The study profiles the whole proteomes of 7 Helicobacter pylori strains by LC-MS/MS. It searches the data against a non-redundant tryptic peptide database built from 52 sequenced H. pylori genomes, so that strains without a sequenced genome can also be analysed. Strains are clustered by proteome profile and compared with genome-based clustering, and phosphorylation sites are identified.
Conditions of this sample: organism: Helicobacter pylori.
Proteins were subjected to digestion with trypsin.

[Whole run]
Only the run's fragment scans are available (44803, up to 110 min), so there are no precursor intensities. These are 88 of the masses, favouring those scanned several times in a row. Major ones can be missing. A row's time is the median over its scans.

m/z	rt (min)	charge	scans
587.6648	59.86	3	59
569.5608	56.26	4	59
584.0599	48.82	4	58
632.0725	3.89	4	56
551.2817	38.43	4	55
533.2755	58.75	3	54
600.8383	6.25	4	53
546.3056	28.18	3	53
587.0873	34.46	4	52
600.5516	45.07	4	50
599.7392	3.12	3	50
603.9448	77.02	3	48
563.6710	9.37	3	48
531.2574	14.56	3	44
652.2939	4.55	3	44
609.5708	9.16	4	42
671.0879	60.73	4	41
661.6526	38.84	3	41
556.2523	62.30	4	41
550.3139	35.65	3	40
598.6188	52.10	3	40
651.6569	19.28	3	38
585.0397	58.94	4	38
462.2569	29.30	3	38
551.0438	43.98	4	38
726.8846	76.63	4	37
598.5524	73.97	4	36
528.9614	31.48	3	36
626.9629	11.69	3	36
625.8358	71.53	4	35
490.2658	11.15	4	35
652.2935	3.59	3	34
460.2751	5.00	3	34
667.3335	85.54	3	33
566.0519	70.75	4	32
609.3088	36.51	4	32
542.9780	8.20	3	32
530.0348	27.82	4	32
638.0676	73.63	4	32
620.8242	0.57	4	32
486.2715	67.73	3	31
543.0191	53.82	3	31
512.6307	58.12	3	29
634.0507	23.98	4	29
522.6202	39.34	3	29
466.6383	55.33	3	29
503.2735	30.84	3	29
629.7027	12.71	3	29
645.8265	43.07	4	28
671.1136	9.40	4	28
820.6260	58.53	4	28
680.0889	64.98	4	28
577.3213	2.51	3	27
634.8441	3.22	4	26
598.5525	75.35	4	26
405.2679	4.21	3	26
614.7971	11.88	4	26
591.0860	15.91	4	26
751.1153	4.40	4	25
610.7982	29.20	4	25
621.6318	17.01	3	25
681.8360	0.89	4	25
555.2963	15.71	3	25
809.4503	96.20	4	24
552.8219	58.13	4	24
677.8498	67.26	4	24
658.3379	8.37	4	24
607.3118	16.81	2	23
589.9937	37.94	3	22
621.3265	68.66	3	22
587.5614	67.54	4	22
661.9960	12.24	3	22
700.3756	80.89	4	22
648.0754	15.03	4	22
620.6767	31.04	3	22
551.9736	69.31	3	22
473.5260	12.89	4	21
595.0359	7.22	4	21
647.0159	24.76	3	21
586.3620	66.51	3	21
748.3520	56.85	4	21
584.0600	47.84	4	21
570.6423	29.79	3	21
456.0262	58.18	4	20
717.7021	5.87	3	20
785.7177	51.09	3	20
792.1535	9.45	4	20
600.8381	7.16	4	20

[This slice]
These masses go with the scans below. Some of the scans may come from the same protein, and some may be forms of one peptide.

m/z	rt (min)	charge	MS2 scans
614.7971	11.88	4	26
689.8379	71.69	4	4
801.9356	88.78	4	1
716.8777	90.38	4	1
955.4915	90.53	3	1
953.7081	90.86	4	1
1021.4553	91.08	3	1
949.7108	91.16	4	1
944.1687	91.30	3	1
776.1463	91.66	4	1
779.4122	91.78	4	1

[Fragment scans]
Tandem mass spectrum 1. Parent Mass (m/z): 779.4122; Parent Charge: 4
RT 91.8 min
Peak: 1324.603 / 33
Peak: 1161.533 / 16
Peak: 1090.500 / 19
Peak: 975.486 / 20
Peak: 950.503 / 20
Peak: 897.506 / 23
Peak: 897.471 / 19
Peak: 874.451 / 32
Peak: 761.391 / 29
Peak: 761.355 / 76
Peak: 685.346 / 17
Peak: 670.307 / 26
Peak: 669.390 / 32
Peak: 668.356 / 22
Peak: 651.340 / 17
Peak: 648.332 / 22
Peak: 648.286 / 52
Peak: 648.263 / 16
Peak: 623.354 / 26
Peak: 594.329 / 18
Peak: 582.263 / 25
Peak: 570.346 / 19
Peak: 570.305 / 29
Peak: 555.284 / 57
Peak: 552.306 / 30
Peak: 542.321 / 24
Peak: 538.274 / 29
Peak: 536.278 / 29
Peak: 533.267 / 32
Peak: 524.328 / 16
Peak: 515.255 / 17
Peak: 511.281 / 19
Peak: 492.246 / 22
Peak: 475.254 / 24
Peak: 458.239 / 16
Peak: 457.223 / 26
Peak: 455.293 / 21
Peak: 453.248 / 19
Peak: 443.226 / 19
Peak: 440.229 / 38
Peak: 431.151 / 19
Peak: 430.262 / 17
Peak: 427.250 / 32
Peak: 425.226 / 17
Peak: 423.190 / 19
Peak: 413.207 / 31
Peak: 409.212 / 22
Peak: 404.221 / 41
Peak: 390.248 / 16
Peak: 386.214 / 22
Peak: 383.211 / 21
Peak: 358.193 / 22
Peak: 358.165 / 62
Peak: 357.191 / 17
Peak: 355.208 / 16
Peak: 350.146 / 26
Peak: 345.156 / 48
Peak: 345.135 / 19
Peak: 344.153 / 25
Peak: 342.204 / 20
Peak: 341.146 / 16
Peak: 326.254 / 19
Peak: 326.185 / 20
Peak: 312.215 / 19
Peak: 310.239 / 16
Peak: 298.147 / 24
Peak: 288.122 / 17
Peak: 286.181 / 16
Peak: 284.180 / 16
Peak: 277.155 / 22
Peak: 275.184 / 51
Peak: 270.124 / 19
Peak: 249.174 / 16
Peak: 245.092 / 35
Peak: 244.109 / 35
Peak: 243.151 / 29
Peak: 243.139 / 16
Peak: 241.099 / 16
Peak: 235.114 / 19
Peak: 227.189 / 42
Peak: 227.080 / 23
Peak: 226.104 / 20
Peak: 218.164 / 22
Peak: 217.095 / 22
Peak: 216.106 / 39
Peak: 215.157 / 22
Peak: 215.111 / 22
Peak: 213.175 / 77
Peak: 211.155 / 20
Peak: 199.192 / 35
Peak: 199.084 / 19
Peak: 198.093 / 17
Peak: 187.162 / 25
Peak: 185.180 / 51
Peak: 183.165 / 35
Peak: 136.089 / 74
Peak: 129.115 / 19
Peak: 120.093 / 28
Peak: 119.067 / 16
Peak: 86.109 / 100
Marked peaks: {"761.355": "y7+", "648.286": "y6+", "404.221": "y4+", "1324.603": "y12+", "533.267": "y5+", "669.390": "b6+", "874.451": "y8+", "552.306": "b5-H2O+", "570.305": "b5+", "542.321": "a5+", "897.506": "b8+", "386.214": "y4-H2O+", "455.293": "b4+", "975.486": "y9+", "1090.500": "y10+", "326.254": "b3+", "515.255": "y5-H2O+", "1161.533": "y11+"}
ID: VLLEDVIDPITNEILLYADTLIDEEGAK
Confidence: confident, 99%
Other contenders: -
Protein: Bifunctional DNA-directed RNA polymerase subunit beta-beta' (rpoBC, O25806)

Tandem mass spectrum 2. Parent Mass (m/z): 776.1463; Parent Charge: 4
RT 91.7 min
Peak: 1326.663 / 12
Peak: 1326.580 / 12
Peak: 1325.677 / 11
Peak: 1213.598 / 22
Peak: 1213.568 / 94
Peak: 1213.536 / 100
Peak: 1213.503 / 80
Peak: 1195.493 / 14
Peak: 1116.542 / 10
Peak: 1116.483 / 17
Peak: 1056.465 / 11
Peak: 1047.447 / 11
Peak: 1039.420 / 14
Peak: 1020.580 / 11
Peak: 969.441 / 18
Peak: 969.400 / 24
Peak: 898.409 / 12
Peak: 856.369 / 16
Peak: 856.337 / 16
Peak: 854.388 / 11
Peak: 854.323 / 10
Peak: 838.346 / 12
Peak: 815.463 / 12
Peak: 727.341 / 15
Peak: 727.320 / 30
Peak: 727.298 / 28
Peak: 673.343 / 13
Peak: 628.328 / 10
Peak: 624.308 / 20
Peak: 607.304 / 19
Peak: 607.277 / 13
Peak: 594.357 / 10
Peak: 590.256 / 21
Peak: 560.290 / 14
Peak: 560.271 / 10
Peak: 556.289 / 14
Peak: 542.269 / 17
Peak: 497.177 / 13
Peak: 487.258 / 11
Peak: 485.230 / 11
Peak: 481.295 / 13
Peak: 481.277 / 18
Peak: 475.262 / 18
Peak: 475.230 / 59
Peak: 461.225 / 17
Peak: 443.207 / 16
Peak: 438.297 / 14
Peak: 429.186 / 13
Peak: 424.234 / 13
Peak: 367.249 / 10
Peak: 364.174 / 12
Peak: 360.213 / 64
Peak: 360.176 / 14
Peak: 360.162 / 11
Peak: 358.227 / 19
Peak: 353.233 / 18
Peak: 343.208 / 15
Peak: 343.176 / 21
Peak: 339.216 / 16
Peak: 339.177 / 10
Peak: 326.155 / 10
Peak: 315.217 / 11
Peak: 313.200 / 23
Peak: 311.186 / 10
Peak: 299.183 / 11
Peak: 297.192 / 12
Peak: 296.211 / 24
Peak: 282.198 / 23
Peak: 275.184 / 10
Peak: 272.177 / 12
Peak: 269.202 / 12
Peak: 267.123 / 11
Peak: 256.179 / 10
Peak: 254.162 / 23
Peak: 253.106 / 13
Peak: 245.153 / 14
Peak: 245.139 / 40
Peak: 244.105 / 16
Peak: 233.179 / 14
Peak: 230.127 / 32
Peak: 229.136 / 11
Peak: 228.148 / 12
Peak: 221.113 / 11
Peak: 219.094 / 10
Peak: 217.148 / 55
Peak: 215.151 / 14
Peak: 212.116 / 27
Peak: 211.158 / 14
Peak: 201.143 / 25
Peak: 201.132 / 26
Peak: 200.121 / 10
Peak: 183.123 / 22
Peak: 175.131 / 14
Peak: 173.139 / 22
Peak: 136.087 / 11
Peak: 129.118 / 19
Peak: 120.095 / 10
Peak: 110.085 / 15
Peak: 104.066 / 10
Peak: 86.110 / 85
Marked peaks: {"1213.568": "y10+", "360.213": "y3+", "475.230": "y4+", "727.320": "y6+", "201.132": "b2+", "343.176": "y3-NH3+", "590.256": "y5+", "129.118": "immonium R", "969.441": "y8+", "1116.483": "y9+", "542.269": "b5-H2O+", "856.369": "y7+", "607.277": "y10++", "673.343": "b6+", "1326.663": "y11+", "364.174": "y6++", "838.346": "y7-H2O+", "360.162": "LMD internal", "487.258": "PFLE internal", "485.230": "y8++", "1047.447": "b10-H2O+", "560.271": "b5+"}
ID: VTLMDLSSSMLVGVAASLIPFLEHDDANR
Confidence: fairly confident, 90%
Other contenders: -
Protein: Bifunctional DNA-directed RNA polymerase subunit beta-beta' (rpoBC, O25806)

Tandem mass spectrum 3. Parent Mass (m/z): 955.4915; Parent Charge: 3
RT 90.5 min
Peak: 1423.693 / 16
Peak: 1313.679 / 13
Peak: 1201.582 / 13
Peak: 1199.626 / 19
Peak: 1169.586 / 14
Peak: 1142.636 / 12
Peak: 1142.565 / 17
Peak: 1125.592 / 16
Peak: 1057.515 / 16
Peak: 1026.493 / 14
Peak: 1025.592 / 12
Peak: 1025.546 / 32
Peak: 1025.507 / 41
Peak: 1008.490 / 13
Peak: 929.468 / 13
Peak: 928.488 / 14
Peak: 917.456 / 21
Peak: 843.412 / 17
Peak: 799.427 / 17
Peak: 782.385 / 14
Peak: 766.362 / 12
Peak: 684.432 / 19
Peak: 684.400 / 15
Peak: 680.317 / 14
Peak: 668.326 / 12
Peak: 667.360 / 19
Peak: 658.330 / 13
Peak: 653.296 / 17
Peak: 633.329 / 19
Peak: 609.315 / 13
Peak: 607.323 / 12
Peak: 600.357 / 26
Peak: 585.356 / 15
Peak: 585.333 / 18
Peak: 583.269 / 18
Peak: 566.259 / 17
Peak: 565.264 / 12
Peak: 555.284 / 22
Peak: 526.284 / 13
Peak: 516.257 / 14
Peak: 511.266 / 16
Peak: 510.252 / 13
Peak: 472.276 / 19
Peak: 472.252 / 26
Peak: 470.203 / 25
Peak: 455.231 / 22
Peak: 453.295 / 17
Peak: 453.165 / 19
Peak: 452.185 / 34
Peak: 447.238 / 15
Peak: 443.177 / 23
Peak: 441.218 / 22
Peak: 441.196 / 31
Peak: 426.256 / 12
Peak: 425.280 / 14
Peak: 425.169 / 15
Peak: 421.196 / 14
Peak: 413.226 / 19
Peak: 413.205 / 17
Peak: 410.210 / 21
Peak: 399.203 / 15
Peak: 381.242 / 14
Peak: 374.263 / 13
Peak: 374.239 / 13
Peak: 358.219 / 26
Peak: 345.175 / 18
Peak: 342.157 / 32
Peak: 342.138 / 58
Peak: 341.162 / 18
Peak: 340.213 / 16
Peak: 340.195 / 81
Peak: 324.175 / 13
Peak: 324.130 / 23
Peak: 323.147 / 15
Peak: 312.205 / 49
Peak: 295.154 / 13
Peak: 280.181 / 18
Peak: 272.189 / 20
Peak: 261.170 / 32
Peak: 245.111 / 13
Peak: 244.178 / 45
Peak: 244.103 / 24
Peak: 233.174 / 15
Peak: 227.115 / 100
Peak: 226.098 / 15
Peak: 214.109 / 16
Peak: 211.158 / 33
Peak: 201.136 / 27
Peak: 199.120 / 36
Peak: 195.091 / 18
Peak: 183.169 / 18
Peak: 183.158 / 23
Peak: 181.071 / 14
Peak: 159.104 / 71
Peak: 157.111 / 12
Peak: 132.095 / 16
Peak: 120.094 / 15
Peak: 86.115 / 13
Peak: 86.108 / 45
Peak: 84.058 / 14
Marked peaks: {"340.195": "y3-H2O+", "1025.507": "y9+", "452.185": "b4-H2O+", "441.196": "PEDV internal", "472.252": "y4+", "358.219": "y3+", "470.203": "b4+", "324.130": "b3-NH3+", "443.177": "TPED internal", "455.231": "y4-NH3+", "555.284": "y10-NH3++", "453.165": "b4-NH3+", "667.360": "y6-NH3+", "583.269": "b5+", "585.333": "y5+", "799.427": "y7+", "566.259": "b5-NH3+", "843.412": "b7+", "1142.565": "b9+", "1125.592": "b9-NH3+", "1423.693": "y13+", "447.238": "FIW internal", "684.400": "y6+", "323.147": "b3-H2O+", "1026.493": "y9+ M+1", "928.488": "y8+", "782.385": "y7-NH3+", "374.239": "IIF internal", "1008.490": "y9-NH3+", "565.264": "b5-H2O+", "668.326": "PEDVLN internal"}
ID: ENPEIIFIWWISPLTPEDVLNNPK
Confidence: fairly confident, 95%
Other contenders: -
Protein: ABC transporter substrate-binding protein (EGV97_00055, A0A4Y4XDV9)

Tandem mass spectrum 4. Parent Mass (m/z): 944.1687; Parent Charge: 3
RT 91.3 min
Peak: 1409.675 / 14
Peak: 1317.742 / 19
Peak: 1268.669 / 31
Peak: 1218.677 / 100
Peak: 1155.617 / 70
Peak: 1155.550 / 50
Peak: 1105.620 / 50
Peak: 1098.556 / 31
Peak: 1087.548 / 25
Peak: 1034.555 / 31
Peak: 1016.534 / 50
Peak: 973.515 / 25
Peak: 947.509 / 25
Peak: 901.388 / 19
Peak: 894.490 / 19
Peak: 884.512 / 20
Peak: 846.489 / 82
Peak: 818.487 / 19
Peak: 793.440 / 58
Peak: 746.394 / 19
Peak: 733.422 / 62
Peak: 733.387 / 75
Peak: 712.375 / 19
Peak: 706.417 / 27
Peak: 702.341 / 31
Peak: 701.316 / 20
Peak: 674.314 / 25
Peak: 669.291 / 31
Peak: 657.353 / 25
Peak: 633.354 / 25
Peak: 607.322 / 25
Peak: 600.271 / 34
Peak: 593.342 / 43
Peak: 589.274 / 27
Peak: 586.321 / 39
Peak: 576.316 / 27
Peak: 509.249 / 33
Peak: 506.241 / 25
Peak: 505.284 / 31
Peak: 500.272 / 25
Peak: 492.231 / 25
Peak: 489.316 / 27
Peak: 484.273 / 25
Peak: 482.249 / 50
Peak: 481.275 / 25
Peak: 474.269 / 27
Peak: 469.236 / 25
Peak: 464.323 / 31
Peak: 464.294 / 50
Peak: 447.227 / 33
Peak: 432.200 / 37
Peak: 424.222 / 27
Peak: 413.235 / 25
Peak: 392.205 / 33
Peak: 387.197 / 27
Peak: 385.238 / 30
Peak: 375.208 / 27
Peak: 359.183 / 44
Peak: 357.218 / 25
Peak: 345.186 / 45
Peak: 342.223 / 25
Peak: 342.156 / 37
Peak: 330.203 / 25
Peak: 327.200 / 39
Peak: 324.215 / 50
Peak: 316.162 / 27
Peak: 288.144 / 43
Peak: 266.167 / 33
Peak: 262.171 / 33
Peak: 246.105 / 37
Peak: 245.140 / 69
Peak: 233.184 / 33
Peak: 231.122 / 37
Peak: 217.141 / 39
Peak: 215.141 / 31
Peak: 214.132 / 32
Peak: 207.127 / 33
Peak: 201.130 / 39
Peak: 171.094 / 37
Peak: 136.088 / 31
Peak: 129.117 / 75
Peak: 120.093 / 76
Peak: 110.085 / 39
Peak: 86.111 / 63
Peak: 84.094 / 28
Marked peaks: {"1218.677": "b11+", "846.489": "b7+", "733.387": "b6+", "1155.617": "y11+", "793.440": "y7+", "1016.534": "b9-H2O+", "1105.620": "b10+", "324.215": "b3-H2O+", "464.294": "y4+", "345.186": "y6-NH3++", "593.342": "y5+", "586.321": "b5+", "327.200": "LVN internal", "447.227": "IEFG internal", "505.284": "PFFI internal", "1268.669": "y12+", "1034.555": "b9+", "1098.556": "y10+", "474.269": "b8++", "576.316": "y5-NH3+", "706.417": "y6+", "342.223": "b3+", "1087.548": "b10-H2O+", "506.241": "NPFF internal", "947.509": "b8+", "818.487": "a7+", "894.490": "y8+", "1317.742": "b12+"}
ID: KVNPFFITSALVNMIGGFTSIEFGIK
Confidence: confident, 99%
Other contenders: -
Protein: 3-oxoacyl-[acyl-carrier-protein] synthase 2 (A0A2Z2P6C6)

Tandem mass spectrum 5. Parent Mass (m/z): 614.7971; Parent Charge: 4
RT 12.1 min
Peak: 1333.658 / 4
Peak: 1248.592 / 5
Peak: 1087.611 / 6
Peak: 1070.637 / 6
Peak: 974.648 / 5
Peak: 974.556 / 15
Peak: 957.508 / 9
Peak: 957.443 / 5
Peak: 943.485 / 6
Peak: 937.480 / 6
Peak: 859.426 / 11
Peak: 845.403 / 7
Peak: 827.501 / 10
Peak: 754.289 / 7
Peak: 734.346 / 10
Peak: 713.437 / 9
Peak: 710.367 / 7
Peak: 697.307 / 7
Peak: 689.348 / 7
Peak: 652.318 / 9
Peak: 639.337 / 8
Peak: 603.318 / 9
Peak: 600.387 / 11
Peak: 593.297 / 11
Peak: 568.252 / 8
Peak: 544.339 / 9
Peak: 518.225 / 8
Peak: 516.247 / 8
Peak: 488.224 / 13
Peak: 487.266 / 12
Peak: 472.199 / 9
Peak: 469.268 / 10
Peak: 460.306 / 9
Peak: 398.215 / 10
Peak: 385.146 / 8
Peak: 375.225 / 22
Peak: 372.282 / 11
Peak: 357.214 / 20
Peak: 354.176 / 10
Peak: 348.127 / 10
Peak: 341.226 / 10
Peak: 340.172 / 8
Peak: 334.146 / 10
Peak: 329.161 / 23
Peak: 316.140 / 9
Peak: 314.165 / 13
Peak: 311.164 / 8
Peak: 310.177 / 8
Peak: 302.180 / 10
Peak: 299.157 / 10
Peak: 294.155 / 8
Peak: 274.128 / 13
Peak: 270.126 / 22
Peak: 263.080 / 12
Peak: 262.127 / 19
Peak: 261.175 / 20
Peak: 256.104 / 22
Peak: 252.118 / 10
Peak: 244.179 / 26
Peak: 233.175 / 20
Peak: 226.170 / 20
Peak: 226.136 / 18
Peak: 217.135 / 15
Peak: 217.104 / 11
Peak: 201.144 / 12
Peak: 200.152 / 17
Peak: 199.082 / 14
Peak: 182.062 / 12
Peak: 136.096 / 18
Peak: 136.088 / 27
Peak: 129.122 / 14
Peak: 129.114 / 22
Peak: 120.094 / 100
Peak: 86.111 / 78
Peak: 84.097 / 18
Marked peaks: {"974.556": "y8+", "600.387": "y5+", "469.268": "y4-H2O+", "827.501": "y7+", "957.508": "y8-NH3+", "544.339": "y9++", "713.437": "y6+", "1070.637": "y9-NH3+", "1087.611": "y9+"}
ID: ADM(ox)YTYGFGTDMLFNIIDKPK
Confidence: tentative, 55%
Other contenders: ADMYTYGFGTDM(ox)LFNIIDKPK (doubtful, 35%)
Protein: Outer membrane protein (B0X41_01985, A0AB36KDL6)

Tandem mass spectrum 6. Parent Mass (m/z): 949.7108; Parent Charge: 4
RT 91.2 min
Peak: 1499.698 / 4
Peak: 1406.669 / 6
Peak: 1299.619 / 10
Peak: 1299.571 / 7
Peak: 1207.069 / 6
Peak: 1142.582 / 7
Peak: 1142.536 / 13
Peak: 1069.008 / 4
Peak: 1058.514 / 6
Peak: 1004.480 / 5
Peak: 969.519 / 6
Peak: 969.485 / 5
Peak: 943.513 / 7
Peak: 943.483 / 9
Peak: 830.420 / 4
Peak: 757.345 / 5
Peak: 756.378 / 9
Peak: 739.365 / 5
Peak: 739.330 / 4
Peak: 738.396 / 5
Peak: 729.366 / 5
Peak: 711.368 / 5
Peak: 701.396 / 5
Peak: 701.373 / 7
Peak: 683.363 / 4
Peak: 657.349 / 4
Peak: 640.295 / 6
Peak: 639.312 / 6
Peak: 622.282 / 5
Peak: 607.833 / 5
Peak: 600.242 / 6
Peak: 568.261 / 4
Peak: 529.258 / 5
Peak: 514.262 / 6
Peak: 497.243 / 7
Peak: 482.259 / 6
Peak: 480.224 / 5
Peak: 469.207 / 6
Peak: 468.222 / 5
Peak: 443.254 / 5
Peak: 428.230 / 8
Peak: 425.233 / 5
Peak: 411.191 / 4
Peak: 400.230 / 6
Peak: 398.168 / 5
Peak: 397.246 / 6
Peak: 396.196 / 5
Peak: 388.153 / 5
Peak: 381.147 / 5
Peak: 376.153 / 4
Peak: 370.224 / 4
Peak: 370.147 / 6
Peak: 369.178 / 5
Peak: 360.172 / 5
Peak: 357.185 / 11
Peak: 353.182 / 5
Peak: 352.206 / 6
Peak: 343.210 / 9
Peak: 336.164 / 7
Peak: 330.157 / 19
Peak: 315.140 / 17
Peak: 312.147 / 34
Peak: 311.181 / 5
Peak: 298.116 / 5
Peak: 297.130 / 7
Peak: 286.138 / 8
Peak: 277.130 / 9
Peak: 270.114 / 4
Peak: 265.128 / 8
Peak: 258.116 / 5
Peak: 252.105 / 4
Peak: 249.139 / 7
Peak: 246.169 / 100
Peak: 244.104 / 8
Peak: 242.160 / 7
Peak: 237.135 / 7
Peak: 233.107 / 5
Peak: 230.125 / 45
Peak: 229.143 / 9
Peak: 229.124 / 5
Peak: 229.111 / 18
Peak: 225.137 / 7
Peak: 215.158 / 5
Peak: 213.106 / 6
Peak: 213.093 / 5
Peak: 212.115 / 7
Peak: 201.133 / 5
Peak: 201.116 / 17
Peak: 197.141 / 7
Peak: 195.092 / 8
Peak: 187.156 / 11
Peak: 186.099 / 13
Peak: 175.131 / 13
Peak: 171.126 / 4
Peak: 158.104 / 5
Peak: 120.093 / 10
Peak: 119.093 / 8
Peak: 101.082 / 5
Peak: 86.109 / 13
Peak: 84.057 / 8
Marked peaks: {"1299.619": "y22++", "343.210": "b3+", "756.378": "b7+", "1142.582": "y19++", "943.513": "y8+", "1207.069": "y20++", "1058.514": "y9+", "639.312": "b6-H2O+", "640.295": "b6-NH3+", "1406.669": "y24++", "701.396": "y6+", "739.365": "b7-NH3+", "1004.480": "y17++", "213.093": "b2-NH3+", "229.124": "y2-NH3+", "607.833": "y10++", "738.396": "b7-H2O+", "1069.008": "y18++", "568.261": "b5-H2O+", "683.363": "y6-H2O+", "830.420": "y7+"}
ID: TQLQDAVPMTLGQEFETYALMVDRDIEQVLDAR
Confidence: fairly confident, 90%
Other contenders: -
Protein: Aspartate ammonia-lyase (aspA, P56149)

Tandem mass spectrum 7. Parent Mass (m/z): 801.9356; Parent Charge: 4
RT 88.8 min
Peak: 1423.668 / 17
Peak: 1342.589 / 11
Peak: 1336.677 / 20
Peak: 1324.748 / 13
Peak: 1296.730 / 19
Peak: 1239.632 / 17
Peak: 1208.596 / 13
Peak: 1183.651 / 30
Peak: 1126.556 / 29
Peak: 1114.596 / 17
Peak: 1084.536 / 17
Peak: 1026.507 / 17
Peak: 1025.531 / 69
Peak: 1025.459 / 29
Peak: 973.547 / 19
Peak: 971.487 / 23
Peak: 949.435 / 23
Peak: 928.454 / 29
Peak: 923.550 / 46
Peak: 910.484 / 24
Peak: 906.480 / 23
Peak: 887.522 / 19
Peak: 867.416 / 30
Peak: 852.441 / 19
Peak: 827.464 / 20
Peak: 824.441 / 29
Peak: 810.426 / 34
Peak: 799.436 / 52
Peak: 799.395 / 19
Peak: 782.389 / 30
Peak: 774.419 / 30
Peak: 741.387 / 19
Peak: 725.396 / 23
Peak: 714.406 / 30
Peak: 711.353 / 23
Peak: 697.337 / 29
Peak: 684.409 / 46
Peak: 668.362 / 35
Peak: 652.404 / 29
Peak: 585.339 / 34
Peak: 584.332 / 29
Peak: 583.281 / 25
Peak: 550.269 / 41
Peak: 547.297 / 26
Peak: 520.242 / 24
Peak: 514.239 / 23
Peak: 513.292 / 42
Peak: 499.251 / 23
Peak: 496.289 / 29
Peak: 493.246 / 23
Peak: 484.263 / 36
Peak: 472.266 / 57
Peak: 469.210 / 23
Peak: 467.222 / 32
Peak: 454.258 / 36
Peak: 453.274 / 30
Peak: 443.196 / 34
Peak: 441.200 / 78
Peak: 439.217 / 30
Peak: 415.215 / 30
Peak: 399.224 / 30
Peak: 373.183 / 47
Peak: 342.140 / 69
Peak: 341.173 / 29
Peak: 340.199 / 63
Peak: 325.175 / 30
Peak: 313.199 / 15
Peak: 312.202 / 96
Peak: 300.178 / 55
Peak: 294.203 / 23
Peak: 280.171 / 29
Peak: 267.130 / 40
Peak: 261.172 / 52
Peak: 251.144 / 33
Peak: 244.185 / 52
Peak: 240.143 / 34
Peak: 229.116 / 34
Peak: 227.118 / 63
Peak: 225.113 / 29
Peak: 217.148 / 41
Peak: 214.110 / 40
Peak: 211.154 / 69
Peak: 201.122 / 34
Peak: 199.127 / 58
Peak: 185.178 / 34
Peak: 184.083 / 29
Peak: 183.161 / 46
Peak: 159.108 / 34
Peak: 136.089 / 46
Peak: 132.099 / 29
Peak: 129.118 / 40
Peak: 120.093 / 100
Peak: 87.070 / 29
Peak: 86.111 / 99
Relative to scan 3, this peptide measures about 340.26 Da heavier. Recurring here: scan 3's y5+, y6+, y7+ and y13+. Shifted by that mass: that scan's b5+ to 923.550 (b8+ here), b7+ to 1183.651 (b10+ here).
Marked peaks: {"1025.531": "y9+", "340.199": "y3-H2O+", "472.266": "y4+", "799.436": "y7+", "923.550": "b8+", "684.409": "y6+", "585.339": "y5+", "810.426": "b7+", "453.274": "b4-NH3+", "782.389": "y7-NH3+", "1183.651": "b10+", "928.454": "y8+", "341.173": "y3-NH3+", "584.332": "b5+", "1126.556": "y10+", "910.484": "y8-H2O+", "906.480": "b8-NH3+", "1336.677": "y12+", "1296.730": "b11+", "1239.632": "y11+", "1423.668": "y13+"}
ID: IVKENPEIIFIWWISPLTPEDVLNNPK
Confidence: confident, 99%
Other contenders: -
Protein: ABC transporter substrate-binding protein (EGV97_00055, A0A4Y4XDV9)

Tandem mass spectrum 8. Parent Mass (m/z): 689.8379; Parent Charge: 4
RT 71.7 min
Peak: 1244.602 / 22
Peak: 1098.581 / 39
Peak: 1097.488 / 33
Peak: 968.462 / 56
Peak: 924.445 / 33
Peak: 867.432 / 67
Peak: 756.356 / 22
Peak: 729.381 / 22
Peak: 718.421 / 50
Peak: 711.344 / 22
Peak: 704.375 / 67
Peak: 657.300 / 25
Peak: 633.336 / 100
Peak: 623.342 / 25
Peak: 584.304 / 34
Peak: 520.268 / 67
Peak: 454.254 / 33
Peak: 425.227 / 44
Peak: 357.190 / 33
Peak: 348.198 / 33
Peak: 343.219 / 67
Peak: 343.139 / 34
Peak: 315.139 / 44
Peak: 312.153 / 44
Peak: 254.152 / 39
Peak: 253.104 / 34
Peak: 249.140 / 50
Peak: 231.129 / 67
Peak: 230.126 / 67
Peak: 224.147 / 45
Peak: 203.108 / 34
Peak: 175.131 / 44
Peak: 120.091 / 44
Marked peaks: {"633.336": "y5+", "704.375": "y6+", "520.268": "y4+", "867.432": "y7+", "968.462": "y8+", "425.227": "y7-H2O++", "1097.488": "y9+", "657.300": "b6+", "756.356": "b7+", "1244.602": "y10+"}
ID: TQLQDAVPMTLGQEFETYALMVDR
Confidence: fairly confident, 90%
Other contenders: -
Protein: Aspartate ammonia-lyase (aspA, P56149)

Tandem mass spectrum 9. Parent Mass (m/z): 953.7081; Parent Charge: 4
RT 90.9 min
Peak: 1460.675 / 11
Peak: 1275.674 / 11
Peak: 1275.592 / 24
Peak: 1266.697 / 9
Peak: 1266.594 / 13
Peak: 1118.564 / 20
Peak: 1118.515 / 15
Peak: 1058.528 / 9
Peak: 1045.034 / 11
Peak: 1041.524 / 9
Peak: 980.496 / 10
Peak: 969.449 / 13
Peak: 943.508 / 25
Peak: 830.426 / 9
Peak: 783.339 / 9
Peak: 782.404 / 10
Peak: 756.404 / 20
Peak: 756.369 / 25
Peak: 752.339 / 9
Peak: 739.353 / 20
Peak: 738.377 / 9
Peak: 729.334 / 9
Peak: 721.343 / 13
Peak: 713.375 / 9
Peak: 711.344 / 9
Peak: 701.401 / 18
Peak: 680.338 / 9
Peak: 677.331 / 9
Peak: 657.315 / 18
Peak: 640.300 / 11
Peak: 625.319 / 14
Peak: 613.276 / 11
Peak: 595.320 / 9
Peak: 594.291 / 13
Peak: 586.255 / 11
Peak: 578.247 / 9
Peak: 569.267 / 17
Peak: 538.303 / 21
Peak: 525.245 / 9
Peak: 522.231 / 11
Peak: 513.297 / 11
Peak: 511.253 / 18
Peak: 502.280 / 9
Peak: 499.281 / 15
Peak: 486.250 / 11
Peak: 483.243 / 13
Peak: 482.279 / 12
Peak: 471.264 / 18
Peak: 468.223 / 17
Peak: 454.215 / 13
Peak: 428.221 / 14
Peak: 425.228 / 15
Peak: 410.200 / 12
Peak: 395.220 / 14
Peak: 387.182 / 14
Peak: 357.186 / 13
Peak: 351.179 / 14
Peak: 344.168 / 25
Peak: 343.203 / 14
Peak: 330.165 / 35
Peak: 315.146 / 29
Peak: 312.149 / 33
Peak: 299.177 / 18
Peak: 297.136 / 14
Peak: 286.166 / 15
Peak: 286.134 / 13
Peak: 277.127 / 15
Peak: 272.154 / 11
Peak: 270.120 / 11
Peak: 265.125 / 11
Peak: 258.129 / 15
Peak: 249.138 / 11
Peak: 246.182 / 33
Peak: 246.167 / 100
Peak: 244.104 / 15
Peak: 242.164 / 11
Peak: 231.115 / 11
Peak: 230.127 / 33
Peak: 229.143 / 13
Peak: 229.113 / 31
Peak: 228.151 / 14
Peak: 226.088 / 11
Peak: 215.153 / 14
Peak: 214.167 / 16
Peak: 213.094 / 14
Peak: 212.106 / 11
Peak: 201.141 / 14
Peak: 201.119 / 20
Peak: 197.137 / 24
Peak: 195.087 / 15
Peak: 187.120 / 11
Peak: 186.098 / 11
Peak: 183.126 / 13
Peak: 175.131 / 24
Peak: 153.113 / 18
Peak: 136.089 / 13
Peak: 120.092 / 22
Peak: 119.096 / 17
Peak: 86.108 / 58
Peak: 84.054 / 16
Relative to scan 6, the neutral mass is about 15.99 Da heavier. Recurring here: that scan's b3+, y6+, y7+, y8+ and y9+.
Marked peaks: {"943.508": "y8+", "344.168": "y3-NH3+", "756.404": "b7+", "739.353": "b7-NH3+", "471.264": "b4+", "701.401": "y6+", "657.315": "b6+", "569.267": "b5-NH3+", "213.094": "b2-NH3+", "343.203": "b3+", "454.215": "b4-NH3+", "212.106": "b2-H2O+", "640.300": "b6-NH3+", "830.426": "y7+", "1041.524": "y9-NH3+", "738.377": "b7-H2O+", "1058.528": "y9+"}
ID: TQLQDAVPMTLGQEFETYALM(ox)VDRDIEQVLDAR
Confidence: tentative, 55%
Other contenders: TQLQDAVPM(ox)TLGQEFETYALMVDRDIEQVLDAR (doubtful, 35%)
Protein: Aspartate ammonia-lyase (aspA, P56149)

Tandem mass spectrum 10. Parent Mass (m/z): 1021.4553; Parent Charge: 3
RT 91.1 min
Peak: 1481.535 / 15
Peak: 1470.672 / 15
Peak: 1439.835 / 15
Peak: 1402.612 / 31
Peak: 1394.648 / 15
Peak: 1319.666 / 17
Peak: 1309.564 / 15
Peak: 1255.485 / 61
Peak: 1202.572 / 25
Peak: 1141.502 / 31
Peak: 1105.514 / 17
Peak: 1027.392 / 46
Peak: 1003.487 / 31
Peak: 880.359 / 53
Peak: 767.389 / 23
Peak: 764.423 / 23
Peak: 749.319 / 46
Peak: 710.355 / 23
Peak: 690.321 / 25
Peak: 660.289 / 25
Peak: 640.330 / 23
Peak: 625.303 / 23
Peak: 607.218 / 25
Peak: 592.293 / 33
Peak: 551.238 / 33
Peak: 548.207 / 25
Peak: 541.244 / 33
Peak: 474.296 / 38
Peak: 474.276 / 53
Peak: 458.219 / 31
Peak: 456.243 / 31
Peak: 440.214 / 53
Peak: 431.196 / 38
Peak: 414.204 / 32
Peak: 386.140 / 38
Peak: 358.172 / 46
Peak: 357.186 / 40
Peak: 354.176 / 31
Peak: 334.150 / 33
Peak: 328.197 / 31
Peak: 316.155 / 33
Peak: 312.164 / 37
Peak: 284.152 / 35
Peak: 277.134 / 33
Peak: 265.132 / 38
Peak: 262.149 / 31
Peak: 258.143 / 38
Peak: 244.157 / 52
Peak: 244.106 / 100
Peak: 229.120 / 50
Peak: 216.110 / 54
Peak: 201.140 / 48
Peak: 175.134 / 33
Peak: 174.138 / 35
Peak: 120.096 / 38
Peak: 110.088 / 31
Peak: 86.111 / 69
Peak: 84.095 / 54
Marked peaks: {"1255.485": "y10+", "440.214": "b4-H2O+", "474.276": "y4+", "880.359": "y7+", "229.120": "y4-NH3++", "749.319": "y6+", "1027.392": "y8+", "357.186": "b3+", "328.197": "y3-NH3+", "1003.487": "b9+", "456.243": "y4-H2O+", "458.219": "b4+", "1141.502": "y9+", "1402.612": "y11+"}
ID: NELTLGEFVVEISDNFNNFMC(cam)DEVAR
Confidence: fairly confident, 90%
Other contenders: -
Protein: Cag pathogenicity island protein (HP0526, Q75XJ9)

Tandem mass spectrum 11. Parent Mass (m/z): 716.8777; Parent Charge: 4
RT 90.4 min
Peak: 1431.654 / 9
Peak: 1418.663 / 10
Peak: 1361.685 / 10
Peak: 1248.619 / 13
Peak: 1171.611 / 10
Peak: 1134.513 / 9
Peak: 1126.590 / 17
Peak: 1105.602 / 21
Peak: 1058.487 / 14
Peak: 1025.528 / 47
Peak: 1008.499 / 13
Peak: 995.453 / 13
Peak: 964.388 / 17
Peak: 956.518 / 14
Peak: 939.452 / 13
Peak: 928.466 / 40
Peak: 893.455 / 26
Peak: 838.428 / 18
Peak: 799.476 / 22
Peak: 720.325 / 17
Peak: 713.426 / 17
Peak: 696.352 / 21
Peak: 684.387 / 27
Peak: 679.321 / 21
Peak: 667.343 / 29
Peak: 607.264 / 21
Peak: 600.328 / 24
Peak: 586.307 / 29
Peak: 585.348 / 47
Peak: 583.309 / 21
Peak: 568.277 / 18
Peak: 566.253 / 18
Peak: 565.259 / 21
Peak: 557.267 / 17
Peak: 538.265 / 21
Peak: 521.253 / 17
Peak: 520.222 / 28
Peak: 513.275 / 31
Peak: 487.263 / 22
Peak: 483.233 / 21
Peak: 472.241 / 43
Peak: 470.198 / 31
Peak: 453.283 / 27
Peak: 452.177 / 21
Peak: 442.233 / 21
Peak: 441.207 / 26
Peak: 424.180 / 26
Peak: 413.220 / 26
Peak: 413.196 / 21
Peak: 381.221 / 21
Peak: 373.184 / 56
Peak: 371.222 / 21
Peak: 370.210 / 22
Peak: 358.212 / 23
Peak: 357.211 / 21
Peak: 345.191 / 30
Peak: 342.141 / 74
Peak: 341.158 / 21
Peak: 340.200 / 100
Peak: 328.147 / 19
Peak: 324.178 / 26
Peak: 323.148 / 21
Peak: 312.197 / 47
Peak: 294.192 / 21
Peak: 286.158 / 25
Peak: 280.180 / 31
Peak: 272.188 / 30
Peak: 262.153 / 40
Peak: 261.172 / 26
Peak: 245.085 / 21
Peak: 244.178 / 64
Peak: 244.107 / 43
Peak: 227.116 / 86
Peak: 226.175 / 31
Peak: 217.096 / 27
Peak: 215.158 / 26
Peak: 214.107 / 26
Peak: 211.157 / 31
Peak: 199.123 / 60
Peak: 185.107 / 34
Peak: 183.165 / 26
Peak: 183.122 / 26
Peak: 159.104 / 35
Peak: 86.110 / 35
The same neutral mass as scan 3, at another charge and at about the same time. Recurring here: that scan's b4+, y3+, y4+, y6+ and y9+.
Marked peaks: {"340.200": "y3-H2O+", "244.178": "y2+", "312.197": "PLT internal", "1025.528": "y9+", "585.348": "y5+", "472.241": "y4+", "928.466": "y8+", "513.275": "y9++", "470.198": "b4+", "684.387": "y6+", "441.207": "PEDV internal", "358.212": "y3+", "565.259": "b5-H2O+", "679.321": "b6-NH3+", "323.148": "b3-H2O+", "341.158": "b3+", "442.233": "DVLN internal", "452.177": "b4-H2O+", "696.352": "b6+", "566.253": "b5-NH3+", "1126.590": "y10+", "713.426": "PEIIFI internal", "956.518": "b8+", "1008.499": "y9-NH3+", "939.452": "b8-NH3+"}
ID: ENPEIIFIWWISPLTPEDVLNNPK
Confidence: fairly confident, 90%
Other contenders: -
Protein: ABC transporter substrate-binding protein (EGV97_00055, A0A4Y4XDV9)

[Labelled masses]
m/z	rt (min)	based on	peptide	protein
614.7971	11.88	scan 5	ADM(ox)YTYGFGTDMLFNIIDKPK (site uncertain)	Outer membrane protein (A0AB36KDL6)
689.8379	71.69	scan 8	TQLQDAVPMTLGQEFETYALMVDR	aspA
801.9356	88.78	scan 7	IVKENPEIIFIWWISPLTPEDVLNNPK	ABC transporter substrate-binding protein (A0A4Y4XDV9)
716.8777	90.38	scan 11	ENPEIIFIWWISPLTPEDVLNNPK	ABC transporter substrate-binding protein (A0A4Y4XDV9)
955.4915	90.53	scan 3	ENPEIIFIWWISPLTPEDVLNNPK	ABC transporter substrate-binding protein (A0A4Y4XDV9)
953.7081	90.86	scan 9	TQLQDAVPMTLGQEFETYALM(ox)VDRDIEQVLDAR (site uncertain)	aspA
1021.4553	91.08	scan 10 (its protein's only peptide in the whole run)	NELTLGEFVVEISDNFNNFMC(cam)DEVAR	Cag pathogenicity island protein (Q75XJ9) (rests on one peptide)
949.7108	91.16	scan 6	TQLQDAVPMTLGQEFETYALMVDRDIEQVLDAR	aspA
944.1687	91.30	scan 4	KVNPFFITSALVNMIGGFTSIEFGIK	3-oxoacyl-[acyl-carrier-protein] synthase 2 (A0A2Z2P6C6)
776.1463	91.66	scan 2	VTLMDLSSSMLVGVAASLIPFLEHDDANR	rpoBC
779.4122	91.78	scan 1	VLLEDVIDPITNEILLYADTLIDEEGAK	rpoBC

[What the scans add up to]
- Scans 1 and 2: 2 peptides of Bifunctional DNA-directed RNA polymerase subunit beta-beta' (rpoBC, O25806). These scans cover residues 664-692 and 2208-2235 of its 2890 residues.
- Scans 3, 7 and 11: 2 peptides of ABC transporter substrate-binding protein (EGV97_00055, A0A4Y4XDV9). These scans cover residues 236-262 of its 333 residues.
- Scans 6, 8 and 9: 2 peptides of Aspartate ammonia-lyase (aspA, P56149). These scans cover residues 185-217 of its 468 residues.